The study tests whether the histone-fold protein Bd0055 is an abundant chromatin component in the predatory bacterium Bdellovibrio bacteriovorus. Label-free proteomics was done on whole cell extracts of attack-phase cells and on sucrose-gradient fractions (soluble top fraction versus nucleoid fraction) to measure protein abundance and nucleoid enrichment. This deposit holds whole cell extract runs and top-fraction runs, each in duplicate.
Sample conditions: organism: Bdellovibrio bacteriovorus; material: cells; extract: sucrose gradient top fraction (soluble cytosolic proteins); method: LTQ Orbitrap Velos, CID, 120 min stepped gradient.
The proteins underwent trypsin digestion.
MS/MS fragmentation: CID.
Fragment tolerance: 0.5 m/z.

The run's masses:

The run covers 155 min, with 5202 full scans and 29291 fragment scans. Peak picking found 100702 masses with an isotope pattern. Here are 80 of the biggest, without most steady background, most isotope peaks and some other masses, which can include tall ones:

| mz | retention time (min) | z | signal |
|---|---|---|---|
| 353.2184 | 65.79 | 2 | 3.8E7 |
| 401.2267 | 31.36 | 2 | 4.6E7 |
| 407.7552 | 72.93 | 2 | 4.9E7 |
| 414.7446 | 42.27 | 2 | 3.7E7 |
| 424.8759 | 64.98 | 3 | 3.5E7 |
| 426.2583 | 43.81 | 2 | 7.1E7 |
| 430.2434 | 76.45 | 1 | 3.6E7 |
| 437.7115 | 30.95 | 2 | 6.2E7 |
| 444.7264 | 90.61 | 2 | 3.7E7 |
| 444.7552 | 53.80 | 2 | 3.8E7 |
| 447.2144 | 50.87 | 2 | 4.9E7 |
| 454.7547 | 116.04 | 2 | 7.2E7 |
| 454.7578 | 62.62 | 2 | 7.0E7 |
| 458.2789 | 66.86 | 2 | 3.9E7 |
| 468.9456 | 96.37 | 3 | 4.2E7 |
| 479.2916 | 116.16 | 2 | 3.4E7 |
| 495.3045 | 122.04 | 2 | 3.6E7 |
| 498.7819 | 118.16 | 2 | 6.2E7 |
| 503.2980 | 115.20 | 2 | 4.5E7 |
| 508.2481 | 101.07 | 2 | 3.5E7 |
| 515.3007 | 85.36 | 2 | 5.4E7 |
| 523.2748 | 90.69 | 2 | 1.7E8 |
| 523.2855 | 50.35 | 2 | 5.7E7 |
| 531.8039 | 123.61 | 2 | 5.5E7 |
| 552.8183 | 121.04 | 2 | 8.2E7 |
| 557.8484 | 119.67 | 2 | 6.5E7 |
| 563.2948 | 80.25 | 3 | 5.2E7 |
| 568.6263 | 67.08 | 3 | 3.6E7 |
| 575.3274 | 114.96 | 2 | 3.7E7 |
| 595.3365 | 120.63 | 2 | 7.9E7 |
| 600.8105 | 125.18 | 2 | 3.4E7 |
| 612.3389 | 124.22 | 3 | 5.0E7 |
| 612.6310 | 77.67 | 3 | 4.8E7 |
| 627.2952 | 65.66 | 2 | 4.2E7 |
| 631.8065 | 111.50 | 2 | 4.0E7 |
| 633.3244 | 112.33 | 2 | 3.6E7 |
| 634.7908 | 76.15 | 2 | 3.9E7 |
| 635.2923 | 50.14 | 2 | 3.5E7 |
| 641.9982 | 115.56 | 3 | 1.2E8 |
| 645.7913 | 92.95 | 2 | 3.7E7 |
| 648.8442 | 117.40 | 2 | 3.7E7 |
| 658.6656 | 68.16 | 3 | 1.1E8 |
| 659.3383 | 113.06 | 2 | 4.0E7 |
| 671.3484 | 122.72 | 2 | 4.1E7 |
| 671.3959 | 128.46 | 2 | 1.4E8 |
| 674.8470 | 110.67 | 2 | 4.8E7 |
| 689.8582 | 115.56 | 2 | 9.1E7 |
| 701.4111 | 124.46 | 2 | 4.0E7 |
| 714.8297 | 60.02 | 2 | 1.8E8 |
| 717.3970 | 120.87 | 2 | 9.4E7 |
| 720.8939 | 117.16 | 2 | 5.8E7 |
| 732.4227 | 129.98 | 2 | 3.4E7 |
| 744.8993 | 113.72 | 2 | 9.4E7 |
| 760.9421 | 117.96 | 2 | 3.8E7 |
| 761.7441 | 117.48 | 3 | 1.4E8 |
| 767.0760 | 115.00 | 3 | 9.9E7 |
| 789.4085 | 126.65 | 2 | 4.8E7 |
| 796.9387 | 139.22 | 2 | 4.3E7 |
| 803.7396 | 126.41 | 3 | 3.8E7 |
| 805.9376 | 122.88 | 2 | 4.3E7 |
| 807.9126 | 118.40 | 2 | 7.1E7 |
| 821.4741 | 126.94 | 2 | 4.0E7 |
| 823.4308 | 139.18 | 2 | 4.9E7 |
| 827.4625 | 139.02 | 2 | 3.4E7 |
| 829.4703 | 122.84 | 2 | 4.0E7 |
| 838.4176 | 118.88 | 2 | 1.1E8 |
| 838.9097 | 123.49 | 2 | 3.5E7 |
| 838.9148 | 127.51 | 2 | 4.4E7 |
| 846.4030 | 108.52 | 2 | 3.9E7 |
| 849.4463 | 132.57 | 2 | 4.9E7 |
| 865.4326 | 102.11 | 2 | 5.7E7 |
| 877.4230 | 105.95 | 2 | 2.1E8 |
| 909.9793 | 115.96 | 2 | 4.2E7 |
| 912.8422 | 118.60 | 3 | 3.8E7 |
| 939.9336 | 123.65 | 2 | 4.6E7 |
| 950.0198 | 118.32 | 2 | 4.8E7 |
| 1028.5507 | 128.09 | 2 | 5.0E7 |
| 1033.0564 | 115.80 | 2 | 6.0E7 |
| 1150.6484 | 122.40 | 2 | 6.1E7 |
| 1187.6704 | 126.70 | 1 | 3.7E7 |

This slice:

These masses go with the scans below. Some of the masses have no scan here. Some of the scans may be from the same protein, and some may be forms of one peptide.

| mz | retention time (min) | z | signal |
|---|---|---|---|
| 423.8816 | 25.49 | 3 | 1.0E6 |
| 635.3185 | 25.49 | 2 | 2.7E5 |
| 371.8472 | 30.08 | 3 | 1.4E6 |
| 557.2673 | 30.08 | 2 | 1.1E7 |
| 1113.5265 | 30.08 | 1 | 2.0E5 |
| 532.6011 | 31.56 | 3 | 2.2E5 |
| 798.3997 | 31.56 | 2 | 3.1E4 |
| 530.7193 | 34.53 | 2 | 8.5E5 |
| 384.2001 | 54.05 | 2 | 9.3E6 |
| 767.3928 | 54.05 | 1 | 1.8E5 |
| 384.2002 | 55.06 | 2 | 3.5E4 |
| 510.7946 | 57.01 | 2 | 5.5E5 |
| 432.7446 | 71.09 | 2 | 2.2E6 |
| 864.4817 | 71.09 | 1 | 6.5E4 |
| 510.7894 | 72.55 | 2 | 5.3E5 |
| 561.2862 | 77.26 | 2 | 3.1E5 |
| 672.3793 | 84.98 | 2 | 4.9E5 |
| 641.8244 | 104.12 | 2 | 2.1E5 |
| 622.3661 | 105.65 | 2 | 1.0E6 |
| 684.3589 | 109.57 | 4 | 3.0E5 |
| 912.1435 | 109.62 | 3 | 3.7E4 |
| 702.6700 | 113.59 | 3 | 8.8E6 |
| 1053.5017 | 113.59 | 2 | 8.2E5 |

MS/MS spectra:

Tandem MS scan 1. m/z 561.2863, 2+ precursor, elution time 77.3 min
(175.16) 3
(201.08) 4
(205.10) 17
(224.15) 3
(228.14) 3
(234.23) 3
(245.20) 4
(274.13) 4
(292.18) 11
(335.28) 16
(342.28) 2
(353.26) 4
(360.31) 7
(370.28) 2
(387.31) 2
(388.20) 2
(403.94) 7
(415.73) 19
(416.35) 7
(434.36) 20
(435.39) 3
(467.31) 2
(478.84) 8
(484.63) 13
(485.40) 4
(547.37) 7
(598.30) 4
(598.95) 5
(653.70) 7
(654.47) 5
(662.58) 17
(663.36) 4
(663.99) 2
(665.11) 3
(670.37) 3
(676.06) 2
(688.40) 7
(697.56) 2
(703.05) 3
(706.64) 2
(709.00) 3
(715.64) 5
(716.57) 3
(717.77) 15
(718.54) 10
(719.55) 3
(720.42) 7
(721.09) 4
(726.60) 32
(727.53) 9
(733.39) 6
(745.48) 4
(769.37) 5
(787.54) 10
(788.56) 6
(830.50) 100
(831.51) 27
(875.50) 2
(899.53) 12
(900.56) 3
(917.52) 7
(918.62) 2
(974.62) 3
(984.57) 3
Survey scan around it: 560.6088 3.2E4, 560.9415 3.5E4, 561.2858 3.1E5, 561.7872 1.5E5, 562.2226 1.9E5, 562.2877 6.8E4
Matched peaks: 234.23 y2, 335.28 y3, 434.36 y4, 830.50 y7, 415.73 y7^2, 917.52 y8, 974.62 y9, 205.10 b2, 292.18 b3, 688.40 b6, 787.54 b7, 899.53 y8-18, 478.84 y9-18^2, 274.13 b3-18, 670.37 b6-18, 769.37 b7-18, 435.39 y4+i, 788.56 b7+i, 831.51 y7+i, 918.62 y8+i
Call: M(+15.99)GSPWIVTSK
Estimated confidence: confident
From: mannose-1-phosphate guanylyltransferase (manC, Q6MJ44)

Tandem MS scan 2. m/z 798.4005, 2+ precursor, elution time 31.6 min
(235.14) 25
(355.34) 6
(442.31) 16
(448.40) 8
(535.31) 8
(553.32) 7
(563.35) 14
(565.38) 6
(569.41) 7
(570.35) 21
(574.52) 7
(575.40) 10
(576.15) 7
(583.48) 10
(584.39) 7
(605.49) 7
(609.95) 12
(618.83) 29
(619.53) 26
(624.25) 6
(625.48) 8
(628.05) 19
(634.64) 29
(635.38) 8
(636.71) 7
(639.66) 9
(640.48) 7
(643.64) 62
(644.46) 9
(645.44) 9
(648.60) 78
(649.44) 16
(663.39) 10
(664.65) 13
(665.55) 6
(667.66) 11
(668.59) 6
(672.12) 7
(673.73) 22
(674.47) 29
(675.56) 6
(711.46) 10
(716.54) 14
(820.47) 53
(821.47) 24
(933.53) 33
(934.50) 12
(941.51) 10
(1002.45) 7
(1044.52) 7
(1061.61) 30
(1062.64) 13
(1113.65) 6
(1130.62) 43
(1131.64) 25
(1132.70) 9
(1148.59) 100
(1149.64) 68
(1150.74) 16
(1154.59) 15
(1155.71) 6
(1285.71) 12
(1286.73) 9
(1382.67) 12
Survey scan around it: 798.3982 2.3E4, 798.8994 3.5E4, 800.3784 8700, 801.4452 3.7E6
Matched peaks: 355.34 y3, 442.31 y4, 570.35 y5, 820.47 y7, 933.53 y8, 1061.61 y9, 1148.59 y10, 1285.71 y11, 643.64 y11^2, 1382.67 y12, 448.40 b4, 535.31 b5, 663.39 b6, 1154.59 b10, 553.32 y5-17, 1044.52 y9-17, 1130.62 y10-18, 635.38 a6, 821.47 y7+i, 934.50 y8+i, 1062.64 y9+i, 1149.64 y10+i, 1155.71 b10+i, 1286.73 y11+i
Call: VNPHSQLSYQSHAK
Estimated confidence: probable
From: mannose-1-phosphate guanylyltransferase (manC, Q6MJ44)

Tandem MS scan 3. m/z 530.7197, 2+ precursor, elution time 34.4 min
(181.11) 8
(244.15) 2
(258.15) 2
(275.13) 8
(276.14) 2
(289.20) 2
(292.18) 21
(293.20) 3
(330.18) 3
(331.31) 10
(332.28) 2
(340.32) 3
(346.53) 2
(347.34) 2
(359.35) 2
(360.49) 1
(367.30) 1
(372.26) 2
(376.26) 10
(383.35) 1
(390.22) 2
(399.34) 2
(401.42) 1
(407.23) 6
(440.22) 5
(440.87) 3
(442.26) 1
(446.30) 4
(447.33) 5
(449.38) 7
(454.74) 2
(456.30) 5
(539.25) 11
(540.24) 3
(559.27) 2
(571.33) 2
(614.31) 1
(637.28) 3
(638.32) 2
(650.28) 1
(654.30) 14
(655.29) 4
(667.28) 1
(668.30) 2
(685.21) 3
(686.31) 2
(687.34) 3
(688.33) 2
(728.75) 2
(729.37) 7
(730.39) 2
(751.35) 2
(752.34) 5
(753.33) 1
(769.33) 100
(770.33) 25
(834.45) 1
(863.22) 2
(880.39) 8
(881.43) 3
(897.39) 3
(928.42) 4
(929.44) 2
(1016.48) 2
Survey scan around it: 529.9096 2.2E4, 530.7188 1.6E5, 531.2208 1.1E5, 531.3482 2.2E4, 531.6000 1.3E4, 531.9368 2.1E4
Matched peaks: 289.20 y2, 376.26 y3, 539.25 y4, 654.30 y5, 769.33 y6, 897.39 y7, 449.38 y7^2, 292.18 b2, 407.23 b3, 685.21 b5, 928.42 b7, 637.28 y5-17, 751.35 y6-18, 752.34 y6-17, 880.39 y7-17, 275.13 b2-17, 390.22 b3-17, 540.24 y4+i, 655.29 y5+i, 753.33 y6-17+i, 770.33 y6+i, 881.43 y7-17+i, 929.44 b7+i
Call: YQDDYSRN
Estimated confidence: confident
From: mannose-1-phosphate guanylyltransferase (manC, Q6MJ44)

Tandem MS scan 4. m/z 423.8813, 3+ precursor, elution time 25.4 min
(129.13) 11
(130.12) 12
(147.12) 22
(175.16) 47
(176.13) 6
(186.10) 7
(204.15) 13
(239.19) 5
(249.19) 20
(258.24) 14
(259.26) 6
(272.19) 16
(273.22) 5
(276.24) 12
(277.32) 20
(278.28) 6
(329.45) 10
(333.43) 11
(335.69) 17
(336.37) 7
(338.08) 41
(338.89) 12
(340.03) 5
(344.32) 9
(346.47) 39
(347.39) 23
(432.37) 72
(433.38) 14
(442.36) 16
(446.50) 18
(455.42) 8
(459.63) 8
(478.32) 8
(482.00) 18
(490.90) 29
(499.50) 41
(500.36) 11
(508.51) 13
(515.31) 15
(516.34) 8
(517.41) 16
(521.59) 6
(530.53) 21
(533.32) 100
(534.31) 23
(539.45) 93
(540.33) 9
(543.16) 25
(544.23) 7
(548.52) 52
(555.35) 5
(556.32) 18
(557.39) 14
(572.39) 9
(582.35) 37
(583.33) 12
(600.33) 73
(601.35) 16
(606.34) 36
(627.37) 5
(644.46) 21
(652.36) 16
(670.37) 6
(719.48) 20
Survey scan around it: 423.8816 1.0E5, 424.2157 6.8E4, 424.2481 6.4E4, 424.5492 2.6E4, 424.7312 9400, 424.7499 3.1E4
Matched peaks: 175.16 y1, 432.37 y4, 533.32 y5, 670.37 y6, 335.69 y6^2, 272.19 b2, 442.36 b4, 600.33 b6, 455.42 b9^2, 548.52 b11^2, 515.31 y5-18, 582.35 b6-18, 539.45 b11-18^2, 129.13 a1, 490.90 b10^2 or y10-18^2, 499.50 y10^2 or b5, 433.38 y4+i, 534.31 y5+i, 583.33 b6-18+i, 601.35 b6+i
Call: RDGIGTHTAADR
Estimated confidence: confident
From: Leucine dehydrogenase (Bd2028, Q6MLI1)

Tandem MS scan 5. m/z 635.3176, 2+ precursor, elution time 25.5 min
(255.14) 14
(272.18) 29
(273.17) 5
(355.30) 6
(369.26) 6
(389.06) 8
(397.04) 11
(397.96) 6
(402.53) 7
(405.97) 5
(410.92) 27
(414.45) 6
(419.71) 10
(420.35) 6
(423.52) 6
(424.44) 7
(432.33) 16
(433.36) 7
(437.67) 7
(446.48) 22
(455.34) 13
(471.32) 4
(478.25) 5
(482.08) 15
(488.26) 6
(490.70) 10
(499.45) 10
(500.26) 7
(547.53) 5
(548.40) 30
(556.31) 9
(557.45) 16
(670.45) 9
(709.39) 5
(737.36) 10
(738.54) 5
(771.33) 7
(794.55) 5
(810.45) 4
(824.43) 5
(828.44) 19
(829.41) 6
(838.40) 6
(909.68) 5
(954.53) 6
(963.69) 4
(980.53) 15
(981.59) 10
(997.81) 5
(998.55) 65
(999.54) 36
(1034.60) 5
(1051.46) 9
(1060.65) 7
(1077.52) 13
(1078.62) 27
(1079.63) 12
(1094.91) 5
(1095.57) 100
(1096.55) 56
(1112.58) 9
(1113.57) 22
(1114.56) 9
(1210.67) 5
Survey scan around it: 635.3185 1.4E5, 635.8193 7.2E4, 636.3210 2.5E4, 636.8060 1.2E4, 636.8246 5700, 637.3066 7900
Same neutral mass as scan 4, in a different charge state and at about the same time. Recurring here: scan 4's b2, b9^2, y4 and y6.
Matched peaks: 432.33 y4, 670.45 y6, 771.33 y7, 828.44 y8, 998.55 y10, 1113.57 y11, 557.45 y11^2, 272.18 b2, 499.45 b5, 737.36 b7, 838.40 b8, 455.34 b9^2, 980.53 b10, 1095.57 b11, 255.14 b2-17, 1077.52 b11-18, 1078.62 b11-17, 709.39 a7, 490.70 b10^2 or y10-18^2, 548.40 b11^2 or y11-18^2, 738.54 b7+i, 829.41 y8+i, 981.59 b10+i, 999.54 y10+i, 1079.63 b11-17+i, 1096.55 b11+i, 1114.56 y11+i
Call: RDGIGTHTAADR
Estimated confidence: confident
From: Leucine dehydrogenase (Bd2028, Q6MLI1)

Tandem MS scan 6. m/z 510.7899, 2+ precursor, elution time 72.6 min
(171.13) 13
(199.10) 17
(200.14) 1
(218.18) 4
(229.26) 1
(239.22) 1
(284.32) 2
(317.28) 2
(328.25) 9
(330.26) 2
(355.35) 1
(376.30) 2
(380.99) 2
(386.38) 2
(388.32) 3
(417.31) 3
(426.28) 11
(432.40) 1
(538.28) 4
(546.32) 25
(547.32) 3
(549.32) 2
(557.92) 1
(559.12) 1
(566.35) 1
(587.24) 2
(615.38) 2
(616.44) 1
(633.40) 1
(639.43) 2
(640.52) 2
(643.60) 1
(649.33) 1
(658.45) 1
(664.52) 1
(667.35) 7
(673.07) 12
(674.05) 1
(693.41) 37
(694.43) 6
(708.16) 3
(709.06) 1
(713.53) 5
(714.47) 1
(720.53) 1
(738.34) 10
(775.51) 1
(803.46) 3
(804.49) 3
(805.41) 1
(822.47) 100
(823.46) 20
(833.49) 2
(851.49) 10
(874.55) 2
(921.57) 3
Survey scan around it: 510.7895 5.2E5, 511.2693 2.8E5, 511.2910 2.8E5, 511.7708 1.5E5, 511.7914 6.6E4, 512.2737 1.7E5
Matched peaks: 218.18 y2, 317.28 y3, 388.32 y4, 693.41 y7, 822.47 y8, 921.57 y9, 199.10 b2, 328.25 b3, 803.46 b8, 804.49 y8-18, 615.38 b6-18, 171.13 a2, 546.32 y6 or b5, 616.44 b6-18+i, 694.43 y7+i, 823.46 y8+i
Call: VVEFASAVAK
Estimated confidence: confident
From: mannose-1-phosphate guanylyltransferase (manC, Q6MJ44)

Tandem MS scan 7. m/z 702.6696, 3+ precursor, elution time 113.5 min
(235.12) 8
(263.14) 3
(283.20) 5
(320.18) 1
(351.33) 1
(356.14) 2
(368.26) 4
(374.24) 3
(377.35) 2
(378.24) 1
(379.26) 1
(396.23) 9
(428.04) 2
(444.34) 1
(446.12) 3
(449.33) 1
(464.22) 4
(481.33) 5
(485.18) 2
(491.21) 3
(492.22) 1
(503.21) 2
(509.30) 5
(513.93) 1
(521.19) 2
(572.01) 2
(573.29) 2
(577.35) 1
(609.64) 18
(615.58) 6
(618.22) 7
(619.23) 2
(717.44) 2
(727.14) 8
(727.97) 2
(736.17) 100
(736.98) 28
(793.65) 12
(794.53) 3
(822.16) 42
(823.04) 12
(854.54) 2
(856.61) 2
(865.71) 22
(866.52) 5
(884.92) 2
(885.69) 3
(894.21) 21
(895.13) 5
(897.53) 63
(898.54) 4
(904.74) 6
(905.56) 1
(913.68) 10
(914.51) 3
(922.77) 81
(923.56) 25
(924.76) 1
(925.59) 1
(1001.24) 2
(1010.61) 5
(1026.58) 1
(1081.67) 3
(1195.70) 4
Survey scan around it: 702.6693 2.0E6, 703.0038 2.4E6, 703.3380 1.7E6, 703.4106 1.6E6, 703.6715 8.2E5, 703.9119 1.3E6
Matched peaks: 717.44 y7, 854.54 y8, 1026.58 y10, 736.17 y14^2, 793.65 y15^2, 822.16 y16^2, 865.71 y17^2, 894.21 y18^2, 922.77 y19^2, 263.14 b2, 464.22 b5, 913.68 y19-18^2, 446.12 b5-18, 235.12 a2, 609.64 y19-18^3 or y19-17^3
Call: DFGGSGDPSPYTAHGVLMGIK
Estimated confidence: confident
From: Leucine dehydrogenase (Bd2028, Q6MLI1)

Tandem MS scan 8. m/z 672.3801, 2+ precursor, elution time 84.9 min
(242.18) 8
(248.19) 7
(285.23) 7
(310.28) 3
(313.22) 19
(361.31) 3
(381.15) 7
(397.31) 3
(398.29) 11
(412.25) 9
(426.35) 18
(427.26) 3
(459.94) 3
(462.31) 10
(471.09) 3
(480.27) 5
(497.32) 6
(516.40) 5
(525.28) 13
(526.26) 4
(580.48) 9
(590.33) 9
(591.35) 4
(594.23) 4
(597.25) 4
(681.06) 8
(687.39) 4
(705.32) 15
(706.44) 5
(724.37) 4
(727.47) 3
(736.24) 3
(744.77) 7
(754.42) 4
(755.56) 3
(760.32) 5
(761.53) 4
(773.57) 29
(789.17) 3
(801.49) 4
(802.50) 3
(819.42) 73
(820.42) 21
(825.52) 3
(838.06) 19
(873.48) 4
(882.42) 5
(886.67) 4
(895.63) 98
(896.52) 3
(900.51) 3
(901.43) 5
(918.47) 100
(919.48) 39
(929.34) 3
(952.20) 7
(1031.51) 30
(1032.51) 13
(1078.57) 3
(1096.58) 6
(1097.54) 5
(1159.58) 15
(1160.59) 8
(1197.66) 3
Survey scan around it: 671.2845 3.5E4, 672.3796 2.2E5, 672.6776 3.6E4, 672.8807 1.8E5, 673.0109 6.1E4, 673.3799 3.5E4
Matched peaks: 248.19 y2, 361.31 y3, 462.31 y4, 590.33 y5, 705.32 y6, 819.42 y7, 918.47 y8, 459.94 y8^2, 1031.51 y9, 516.40 y9^2, 1159.58 y11, 580.48 y11^2, 242.18 b3, 313.22 b4, 426.35 b5, 525.28 b6, 754.42 b8, 882.42 b9, 1096.58 b11, 1197.66 b12, 687.39 y6-18, 801.49 y7-18, 900.51 y8-18, 901.43 y8-17, 1078.57 b11-18, 285.23 a4, 398.29 a5, 497.32 a6, 427.26 b5+i, 526.26 b6+i, 591.35 y5+i, 706.44 y6+i, 820.42 y7+i, 919.48 y8+i, 1032.51 y9+i, 1097.54 b11+i, 1160.59 y11+i
Call: ALGAIVNDQTITK
Estimated confidence: confident
From: Leucine dehydrogenase (Bd2028, Q6MLI1)

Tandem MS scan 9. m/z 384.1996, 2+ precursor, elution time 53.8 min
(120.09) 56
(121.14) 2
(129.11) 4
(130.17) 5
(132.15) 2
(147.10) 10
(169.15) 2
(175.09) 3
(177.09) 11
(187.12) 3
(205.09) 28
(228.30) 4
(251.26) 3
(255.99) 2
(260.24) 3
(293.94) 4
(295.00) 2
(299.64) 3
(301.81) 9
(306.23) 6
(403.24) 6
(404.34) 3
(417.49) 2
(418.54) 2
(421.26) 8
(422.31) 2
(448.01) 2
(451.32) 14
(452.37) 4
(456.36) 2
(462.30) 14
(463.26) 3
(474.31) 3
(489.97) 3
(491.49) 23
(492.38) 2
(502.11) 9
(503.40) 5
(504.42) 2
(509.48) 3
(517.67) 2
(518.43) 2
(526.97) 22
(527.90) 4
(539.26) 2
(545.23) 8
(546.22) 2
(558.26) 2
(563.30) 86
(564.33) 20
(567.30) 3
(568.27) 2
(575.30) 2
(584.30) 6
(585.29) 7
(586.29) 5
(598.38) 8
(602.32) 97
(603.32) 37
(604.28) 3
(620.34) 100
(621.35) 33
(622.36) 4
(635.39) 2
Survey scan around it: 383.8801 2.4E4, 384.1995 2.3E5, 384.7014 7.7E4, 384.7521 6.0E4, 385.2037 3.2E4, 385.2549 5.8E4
Matched peaks: 147.10 y1, 260.24 y2, 462.30 y4, 563.30 y5, 620.34 y6, 205.09 b2, 306.23 b3, 421.26 b4, 129.11 y1-18, 545.23 y5-18, 301.81 y6-18^2, 187.12 b2-18, 403.24 b4-18, 177.09 a2, 422.31 b4+i, 463.26 y4+i, 564.33 y5+i
Call: FGTDSLK
Estimated confidence: confident
From: Leucine dehydrogenase (Bd2028, Q6MLI1)

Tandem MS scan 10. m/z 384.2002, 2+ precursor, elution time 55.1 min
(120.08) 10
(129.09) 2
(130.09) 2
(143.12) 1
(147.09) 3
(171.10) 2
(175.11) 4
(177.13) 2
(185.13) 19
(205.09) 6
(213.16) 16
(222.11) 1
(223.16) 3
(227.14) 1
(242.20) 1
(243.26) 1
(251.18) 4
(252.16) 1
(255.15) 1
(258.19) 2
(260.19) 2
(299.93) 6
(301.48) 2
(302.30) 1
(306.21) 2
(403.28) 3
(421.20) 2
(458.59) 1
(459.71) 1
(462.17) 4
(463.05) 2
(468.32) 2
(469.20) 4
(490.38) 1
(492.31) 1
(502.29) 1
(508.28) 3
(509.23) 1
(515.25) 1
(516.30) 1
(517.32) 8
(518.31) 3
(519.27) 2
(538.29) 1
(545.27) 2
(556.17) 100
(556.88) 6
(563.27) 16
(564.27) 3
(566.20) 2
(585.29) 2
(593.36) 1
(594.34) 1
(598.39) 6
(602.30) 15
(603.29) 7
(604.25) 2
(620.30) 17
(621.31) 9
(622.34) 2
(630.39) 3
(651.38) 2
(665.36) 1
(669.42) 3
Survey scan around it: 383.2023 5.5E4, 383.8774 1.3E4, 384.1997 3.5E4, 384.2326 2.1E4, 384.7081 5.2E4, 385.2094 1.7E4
Same precursor as scan 9. The peaks in common include scan 9's b2, y1, y4, y5 and y6.
Matched peaks: 147.09 y1, 462.17 y4, 563.27 y5, 620.30 y6, 205.09 b2, 508.28 b5, 621.31 b6, 129.09 y1-18, 545.27 y5-18, 602.30 y6-18, 403.28 b4-18, 564.27 y5+i, 622.34 b6+i
Call: FGTDSLK
Estimated confidence: confident
From: Leucine dehydrogenase (Bd2028, Q6MLI1)

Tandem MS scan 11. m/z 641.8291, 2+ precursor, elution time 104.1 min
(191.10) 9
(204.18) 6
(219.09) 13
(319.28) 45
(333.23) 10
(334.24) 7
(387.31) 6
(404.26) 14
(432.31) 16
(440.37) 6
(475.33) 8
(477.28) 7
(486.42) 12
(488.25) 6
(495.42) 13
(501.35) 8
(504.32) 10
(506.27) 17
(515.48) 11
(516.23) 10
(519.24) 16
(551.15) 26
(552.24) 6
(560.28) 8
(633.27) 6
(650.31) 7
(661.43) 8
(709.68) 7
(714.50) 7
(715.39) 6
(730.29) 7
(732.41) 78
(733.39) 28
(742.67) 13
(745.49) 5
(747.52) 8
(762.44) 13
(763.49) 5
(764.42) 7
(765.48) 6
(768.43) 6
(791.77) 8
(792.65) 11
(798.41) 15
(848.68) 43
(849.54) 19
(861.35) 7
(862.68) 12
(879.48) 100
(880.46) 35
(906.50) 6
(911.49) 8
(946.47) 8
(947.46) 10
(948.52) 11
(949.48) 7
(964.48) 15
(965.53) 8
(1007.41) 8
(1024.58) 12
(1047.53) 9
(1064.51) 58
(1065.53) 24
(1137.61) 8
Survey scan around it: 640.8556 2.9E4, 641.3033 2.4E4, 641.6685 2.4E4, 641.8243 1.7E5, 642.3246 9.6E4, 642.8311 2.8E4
Matched peaks: 204.18 y2, 319.28 y3, 432.31 y4, 519.24 y5, 732.41 y7, 879.48 y8, 440.37 y8^2, 1007.41 y9, 504.32 y9^2, 1064.51 y10, 219.09 b2, 404.26 b4, 551.15 b5, 650.31 b6, 764.42 b7, 964.48 b9, 501.35 y5-18, 714.50 y7-18, 861.35 y8-18, 495.42 y9-18^2, 1047.53 y10-17, 387.31 b4-17, 946.47 b9-18, 947.46 b9-17, 191.10 a2, 552.24 b5+i, 733.39 y7+i, 880.46 y8+i, 965.53 b9+i, 1065.53 y10+i
Call: AFGQFVNSLN(+0.98)GK
Estimated confidence: confident
From: Leucine dehydrogenase (Bd2028, Q6MLI1)

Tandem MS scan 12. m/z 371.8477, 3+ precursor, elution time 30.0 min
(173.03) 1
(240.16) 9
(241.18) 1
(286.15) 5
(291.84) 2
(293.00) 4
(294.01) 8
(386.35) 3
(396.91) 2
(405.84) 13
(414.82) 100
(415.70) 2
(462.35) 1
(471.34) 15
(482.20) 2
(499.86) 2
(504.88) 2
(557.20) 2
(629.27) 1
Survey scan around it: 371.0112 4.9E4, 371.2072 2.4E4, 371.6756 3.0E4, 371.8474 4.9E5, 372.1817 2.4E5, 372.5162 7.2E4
Matched peaks: 386.35 y7^2, 414.82 y8^2, 471.34 y9^2, 286.15 b3, 405.84 y8-18^2
Call: DGIGTHTAADR
Estimated confidence: probable
From: Leucine dehydrogenase (Bd2028, Q6MLI1)

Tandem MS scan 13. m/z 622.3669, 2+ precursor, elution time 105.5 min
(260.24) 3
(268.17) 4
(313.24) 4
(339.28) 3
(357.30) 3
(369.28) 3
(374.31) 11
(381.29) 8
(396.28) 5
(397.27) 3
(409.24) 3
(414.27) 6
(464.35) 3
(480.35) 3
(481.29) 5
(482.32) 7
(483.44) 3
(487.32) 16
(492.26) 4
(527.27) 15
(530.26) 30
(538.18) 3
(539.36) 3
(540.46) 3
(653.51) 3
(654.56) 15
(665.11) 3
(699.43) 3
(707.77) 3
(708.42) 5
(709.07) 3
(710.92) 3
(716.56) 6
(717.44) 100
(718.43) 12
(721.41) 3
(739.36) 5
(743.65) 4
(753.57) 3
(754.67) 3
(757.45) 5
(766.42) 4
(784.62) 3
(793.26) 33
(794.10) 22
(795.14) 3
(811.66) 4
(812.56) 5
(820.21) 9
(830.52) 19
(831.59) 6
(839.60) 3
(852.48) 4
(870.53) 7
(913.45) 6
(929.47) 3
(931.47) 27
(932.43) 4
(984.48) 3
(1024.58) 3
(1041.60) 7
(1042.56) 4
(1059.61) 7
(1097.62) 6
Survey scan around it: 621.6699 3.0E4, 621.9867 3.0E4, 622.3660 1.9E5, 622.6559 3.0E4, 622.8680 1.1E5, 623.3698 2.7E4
Matched peaks: 260.24 y2, 374.31 y3, 487.32 y4, 717.44 y6, 830.52 y7, 931.47 y8, 1059.61 y9, 530.26 y9^2, 313.24 b3, 414.27 b4, 527.27 b5, 757.45 b7, 870.53 b8, 984.48 b9, 1097.62 b10, 357.30 y3-17, 699.43 y6-18, 812.56 y7-18, 913.45 y8-18, 1041.60 y9-18, 396.28 b4-18, 739.36 b7-18, 852.48 b8-18, 718.43 y6+i, 831.59 y7+i, 932.43 y8+i
Call: ALQTLTELNLK
Estimated confidence: confident
From: mannose-1-phosphate guanylyltransferase (manC, Q6MJ44)

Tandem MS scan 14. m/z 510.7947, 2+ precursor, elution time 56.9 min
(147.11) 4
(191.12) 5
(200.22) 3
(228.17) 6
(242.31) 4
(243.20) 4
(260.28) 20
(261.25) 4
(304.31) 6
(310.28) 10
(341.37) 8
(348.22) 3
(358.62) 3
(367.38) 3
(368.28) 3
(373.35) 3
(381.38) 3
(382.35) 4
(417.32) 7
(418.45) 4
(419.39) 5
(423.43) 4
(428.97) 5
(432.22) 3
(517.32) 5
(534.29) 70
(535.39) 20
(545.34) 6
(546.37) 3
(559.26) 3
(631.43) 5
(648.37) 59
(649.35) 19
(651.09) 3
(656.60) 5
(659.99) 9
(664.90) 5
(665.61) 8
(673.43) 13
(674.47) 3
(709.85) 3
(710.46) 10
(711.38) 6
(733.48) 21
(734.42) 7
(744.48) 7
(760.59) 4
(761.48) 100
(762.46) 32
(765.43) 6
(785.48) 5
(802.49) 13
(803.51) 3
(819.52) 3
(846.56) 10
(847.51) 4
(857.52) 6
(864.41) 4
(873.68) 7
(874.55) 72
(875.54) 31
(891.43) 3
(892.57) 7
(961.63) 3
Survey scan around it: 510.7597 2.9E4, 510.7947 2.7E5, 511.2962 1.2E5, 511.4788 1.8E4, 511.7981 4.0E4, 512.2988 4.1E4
Matched peaks: 147.11 y1, 260.28 y2, 373.35 y3, 765.43 y6, 419.39 b3, 534.29 b4, 648.37 b5, 761.48 b6, 874.55 b7, 242.31 y2-18, 243.20 y2-17, 517.32 b4-17, 631.43 b5-17, 744.48 b6-17, 857.52 b7-17, 228.17 a2, 733.48 a6, 846.56 y7-18 or a7, 535.39 b4+i, 649.35 b5+i, 762.46 b6+i, 875.54 b7+i
Call: RVYDNILK
Estimated confidence: confident
From: Leucine dehydrogenase (Bd2028, Q6MLI1)

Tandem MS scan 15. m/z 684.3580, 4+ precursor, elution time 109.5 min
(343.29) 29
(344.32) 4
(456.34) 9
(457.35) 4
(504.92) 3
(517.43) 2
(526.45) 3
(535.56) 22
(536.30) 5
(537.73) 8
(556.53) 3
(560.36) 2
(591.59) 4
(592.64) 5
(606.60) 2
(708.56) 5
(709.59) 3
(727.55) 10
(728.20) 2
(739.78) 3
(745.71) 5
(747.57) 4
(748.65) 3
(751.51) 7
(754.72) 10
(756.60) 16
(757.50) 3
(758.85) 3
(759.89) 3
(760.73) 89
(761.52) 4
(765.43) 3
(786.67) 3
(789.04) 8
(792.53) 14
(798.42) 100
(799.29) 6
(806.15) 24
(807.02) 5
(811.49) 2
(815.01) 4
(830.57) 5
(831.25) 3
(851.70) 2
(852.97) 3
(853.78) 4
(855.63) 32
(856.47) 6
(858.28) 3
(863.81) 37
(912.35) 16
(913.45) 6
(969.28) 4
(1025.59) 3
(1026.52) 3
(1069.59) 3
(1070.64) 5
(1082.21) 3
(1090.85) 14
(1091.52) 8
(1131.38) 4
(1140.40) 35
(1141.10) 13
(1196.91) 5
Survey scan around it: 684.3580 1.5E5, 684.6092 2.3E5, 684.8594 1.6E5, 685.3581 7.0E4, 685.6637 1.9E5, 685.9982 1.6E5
Matched peaks: 343.29 y3, 456.34 y4, 798.42 y7, 1025.59 y9, 756.60 b13^2, 806.15 b14^2, 537.73 b14^3, 855.63 b15^2, 1090.85 b19^2, 727.55 b19^3, 1140.40 b20^2, 760.73 b20^3, 863.81 b23^3, 912.35 y8 or b16^2, 457.35 y4+i, 799.29 y7+i
Call: REEHWTITQGSGEVVLNDQVIPVK
Estimated confidence: confident
From: mannose-1-phosphate guanylyltransferase (manC, Q6MJ44)

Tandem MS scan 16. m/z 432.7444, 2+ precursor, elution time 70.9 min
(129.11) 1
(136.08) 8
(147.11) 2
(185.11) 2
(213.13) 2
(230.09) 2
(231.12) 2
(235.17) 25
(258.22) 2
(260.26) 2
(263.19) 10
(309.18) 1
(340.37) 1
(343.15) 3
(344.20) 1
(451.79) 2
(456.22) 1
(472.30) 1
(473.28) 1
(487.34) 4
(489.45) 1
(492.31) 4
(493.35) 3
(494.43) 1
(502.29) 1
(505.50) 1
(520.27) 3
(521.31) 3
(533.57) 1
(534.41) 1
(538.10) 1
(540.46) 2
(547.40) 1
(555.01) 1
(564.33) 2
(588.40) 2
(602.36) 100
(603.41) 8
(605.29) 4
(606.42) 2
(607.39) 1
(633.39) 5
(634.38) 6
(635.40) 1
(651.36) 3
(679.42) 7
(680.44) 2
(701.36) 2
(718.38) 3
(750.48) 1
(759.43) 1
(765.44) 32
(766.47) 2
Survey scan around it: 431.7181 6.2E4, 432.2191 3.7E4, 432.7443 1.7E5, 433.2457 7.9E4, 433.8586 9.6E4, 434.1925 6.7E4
Against scan 14, the neutral mass is about 156.10 Da lighter. Shared peaks include that scan's y1, y2 and y6. Moved by the same mass: scan 14's b3 to 263.19 (b2 here), b5 to 492.31 (b4 here), b6 to 605.29 (b5 here), b7 to 718.38 (b6 here).
Matched peaks: 147.11 y1, 260.26 y2, 487.34 y4, 602.36 y5, 765.44 y6, 263.19 b2, 492.31 b4, 605.29 b5, 718.38 b6, 701.36 b6-17, 235.17 a2, 136.08 imm Y, 603.41 y5+i, 766.47 y6+i
Call: VYDNILK
Estimated confidence: confident
From: Leucine dehydrogenase (Bd2028, Q6MLI1)

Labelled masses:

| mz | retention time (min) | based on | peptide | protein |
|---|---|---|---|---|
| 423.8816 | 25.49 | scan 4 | RDGIGTHTAADR | Leucine dehydrogenase (Q6MLI1) |
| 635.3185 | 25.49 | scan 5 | RDGIGTHTAADR | Leucine dehydrogenase (Q6MLI1) |
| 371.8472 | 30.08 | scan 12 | DGIGTHTAADR | Leucine dehydrogenase (Q6MLI1) |
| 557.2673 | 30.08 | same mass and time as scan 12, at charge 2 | DGIGTHTAADR | Leucine dehydrogenase (Q6MLI1) |
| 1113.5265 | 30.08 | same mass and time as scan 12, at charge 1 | DGIGTHTAADR | Leucine dehydrogenase (Q6MLI1) |
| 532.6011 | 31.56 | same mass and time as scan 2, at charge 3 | VNPHSQLSYQSHAK | manC |
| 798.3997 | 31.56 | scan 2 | VNPHSQLSYQSHAK | manC |
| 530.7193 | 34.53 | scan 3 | YQDDYSRN | manC |
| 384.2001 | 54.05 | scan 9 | FGTDSLK | Leucine dehydrogenase (Q6MLI1) |
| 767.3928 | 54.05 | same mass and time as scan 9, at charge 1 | FGTDSLK | Leucine dehydrogenase (Q6MLI1) |
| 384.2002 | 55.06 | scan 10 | FGTDSLK | Leucine dehydrogenase (Q6MLI1) |
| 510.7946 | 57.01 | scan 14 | RVYDNILK | Leucine dehydrogenase (Q6MLI1) |
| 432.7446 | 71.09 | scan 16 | VYDNILK | Leucine dehydrogenase (Q6MLI1) |
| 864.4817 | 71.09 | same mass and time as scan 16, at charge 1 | VYDNILK | Leucine dehydrogenase (Q6MLI1) |
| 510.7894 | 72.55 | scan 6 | VVEFASAVAK | manC |
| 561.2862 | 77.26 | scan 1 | M(+15.99)GSPWIVTSK | manC |
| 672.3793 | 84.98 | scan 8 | ALGAIVNDQTITK | Leucine dehydrogenase (Q6MLI1) |
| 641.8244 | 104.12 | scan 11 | AFGQFVNSLN(+0.98)GK | Leucine dehydrogenase (Q6MLI1) |
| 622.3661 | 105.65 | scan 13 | ALQTLTELNLK | manC |
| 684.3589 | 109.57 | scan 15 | REEHWTITQGSGEVVLNDQVIPVK | manC |
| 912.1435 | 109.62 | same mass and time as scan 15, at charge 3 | REEHWTITQGSGEVVLNDQVIPVK | manC |
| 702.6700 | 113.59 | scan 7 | DFGGSGDPSPYTAHGVLMGIK | Leucine dehydrogenase (Q6MLI1) |
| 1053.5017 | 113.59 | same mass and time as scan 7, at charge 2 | DFGGSGDPSPYTAHGVLMGIK | Leucine dehydrogenase (Q6MLI1) |

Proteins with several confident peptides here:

- Scans 1, 2, 3, 6, 13 and 15: 6 peptides of mannose-1-phosphate guanylyltransferase (manC, Q6MJ44). These scans cover residues 45-65, 128-137, 378-415 and 457-464 of its 464 residues.
- Scans 4, 5, 7, 8, 9, 10, 11, 12, 14 and 16: 8 peptides of Leucine dehydrogenase (Bd2028, Q6MLI1). These scans cover residues 104-115, 145-165, 172-178, 244-256, 318-325 and 332-343 of its 376 residues.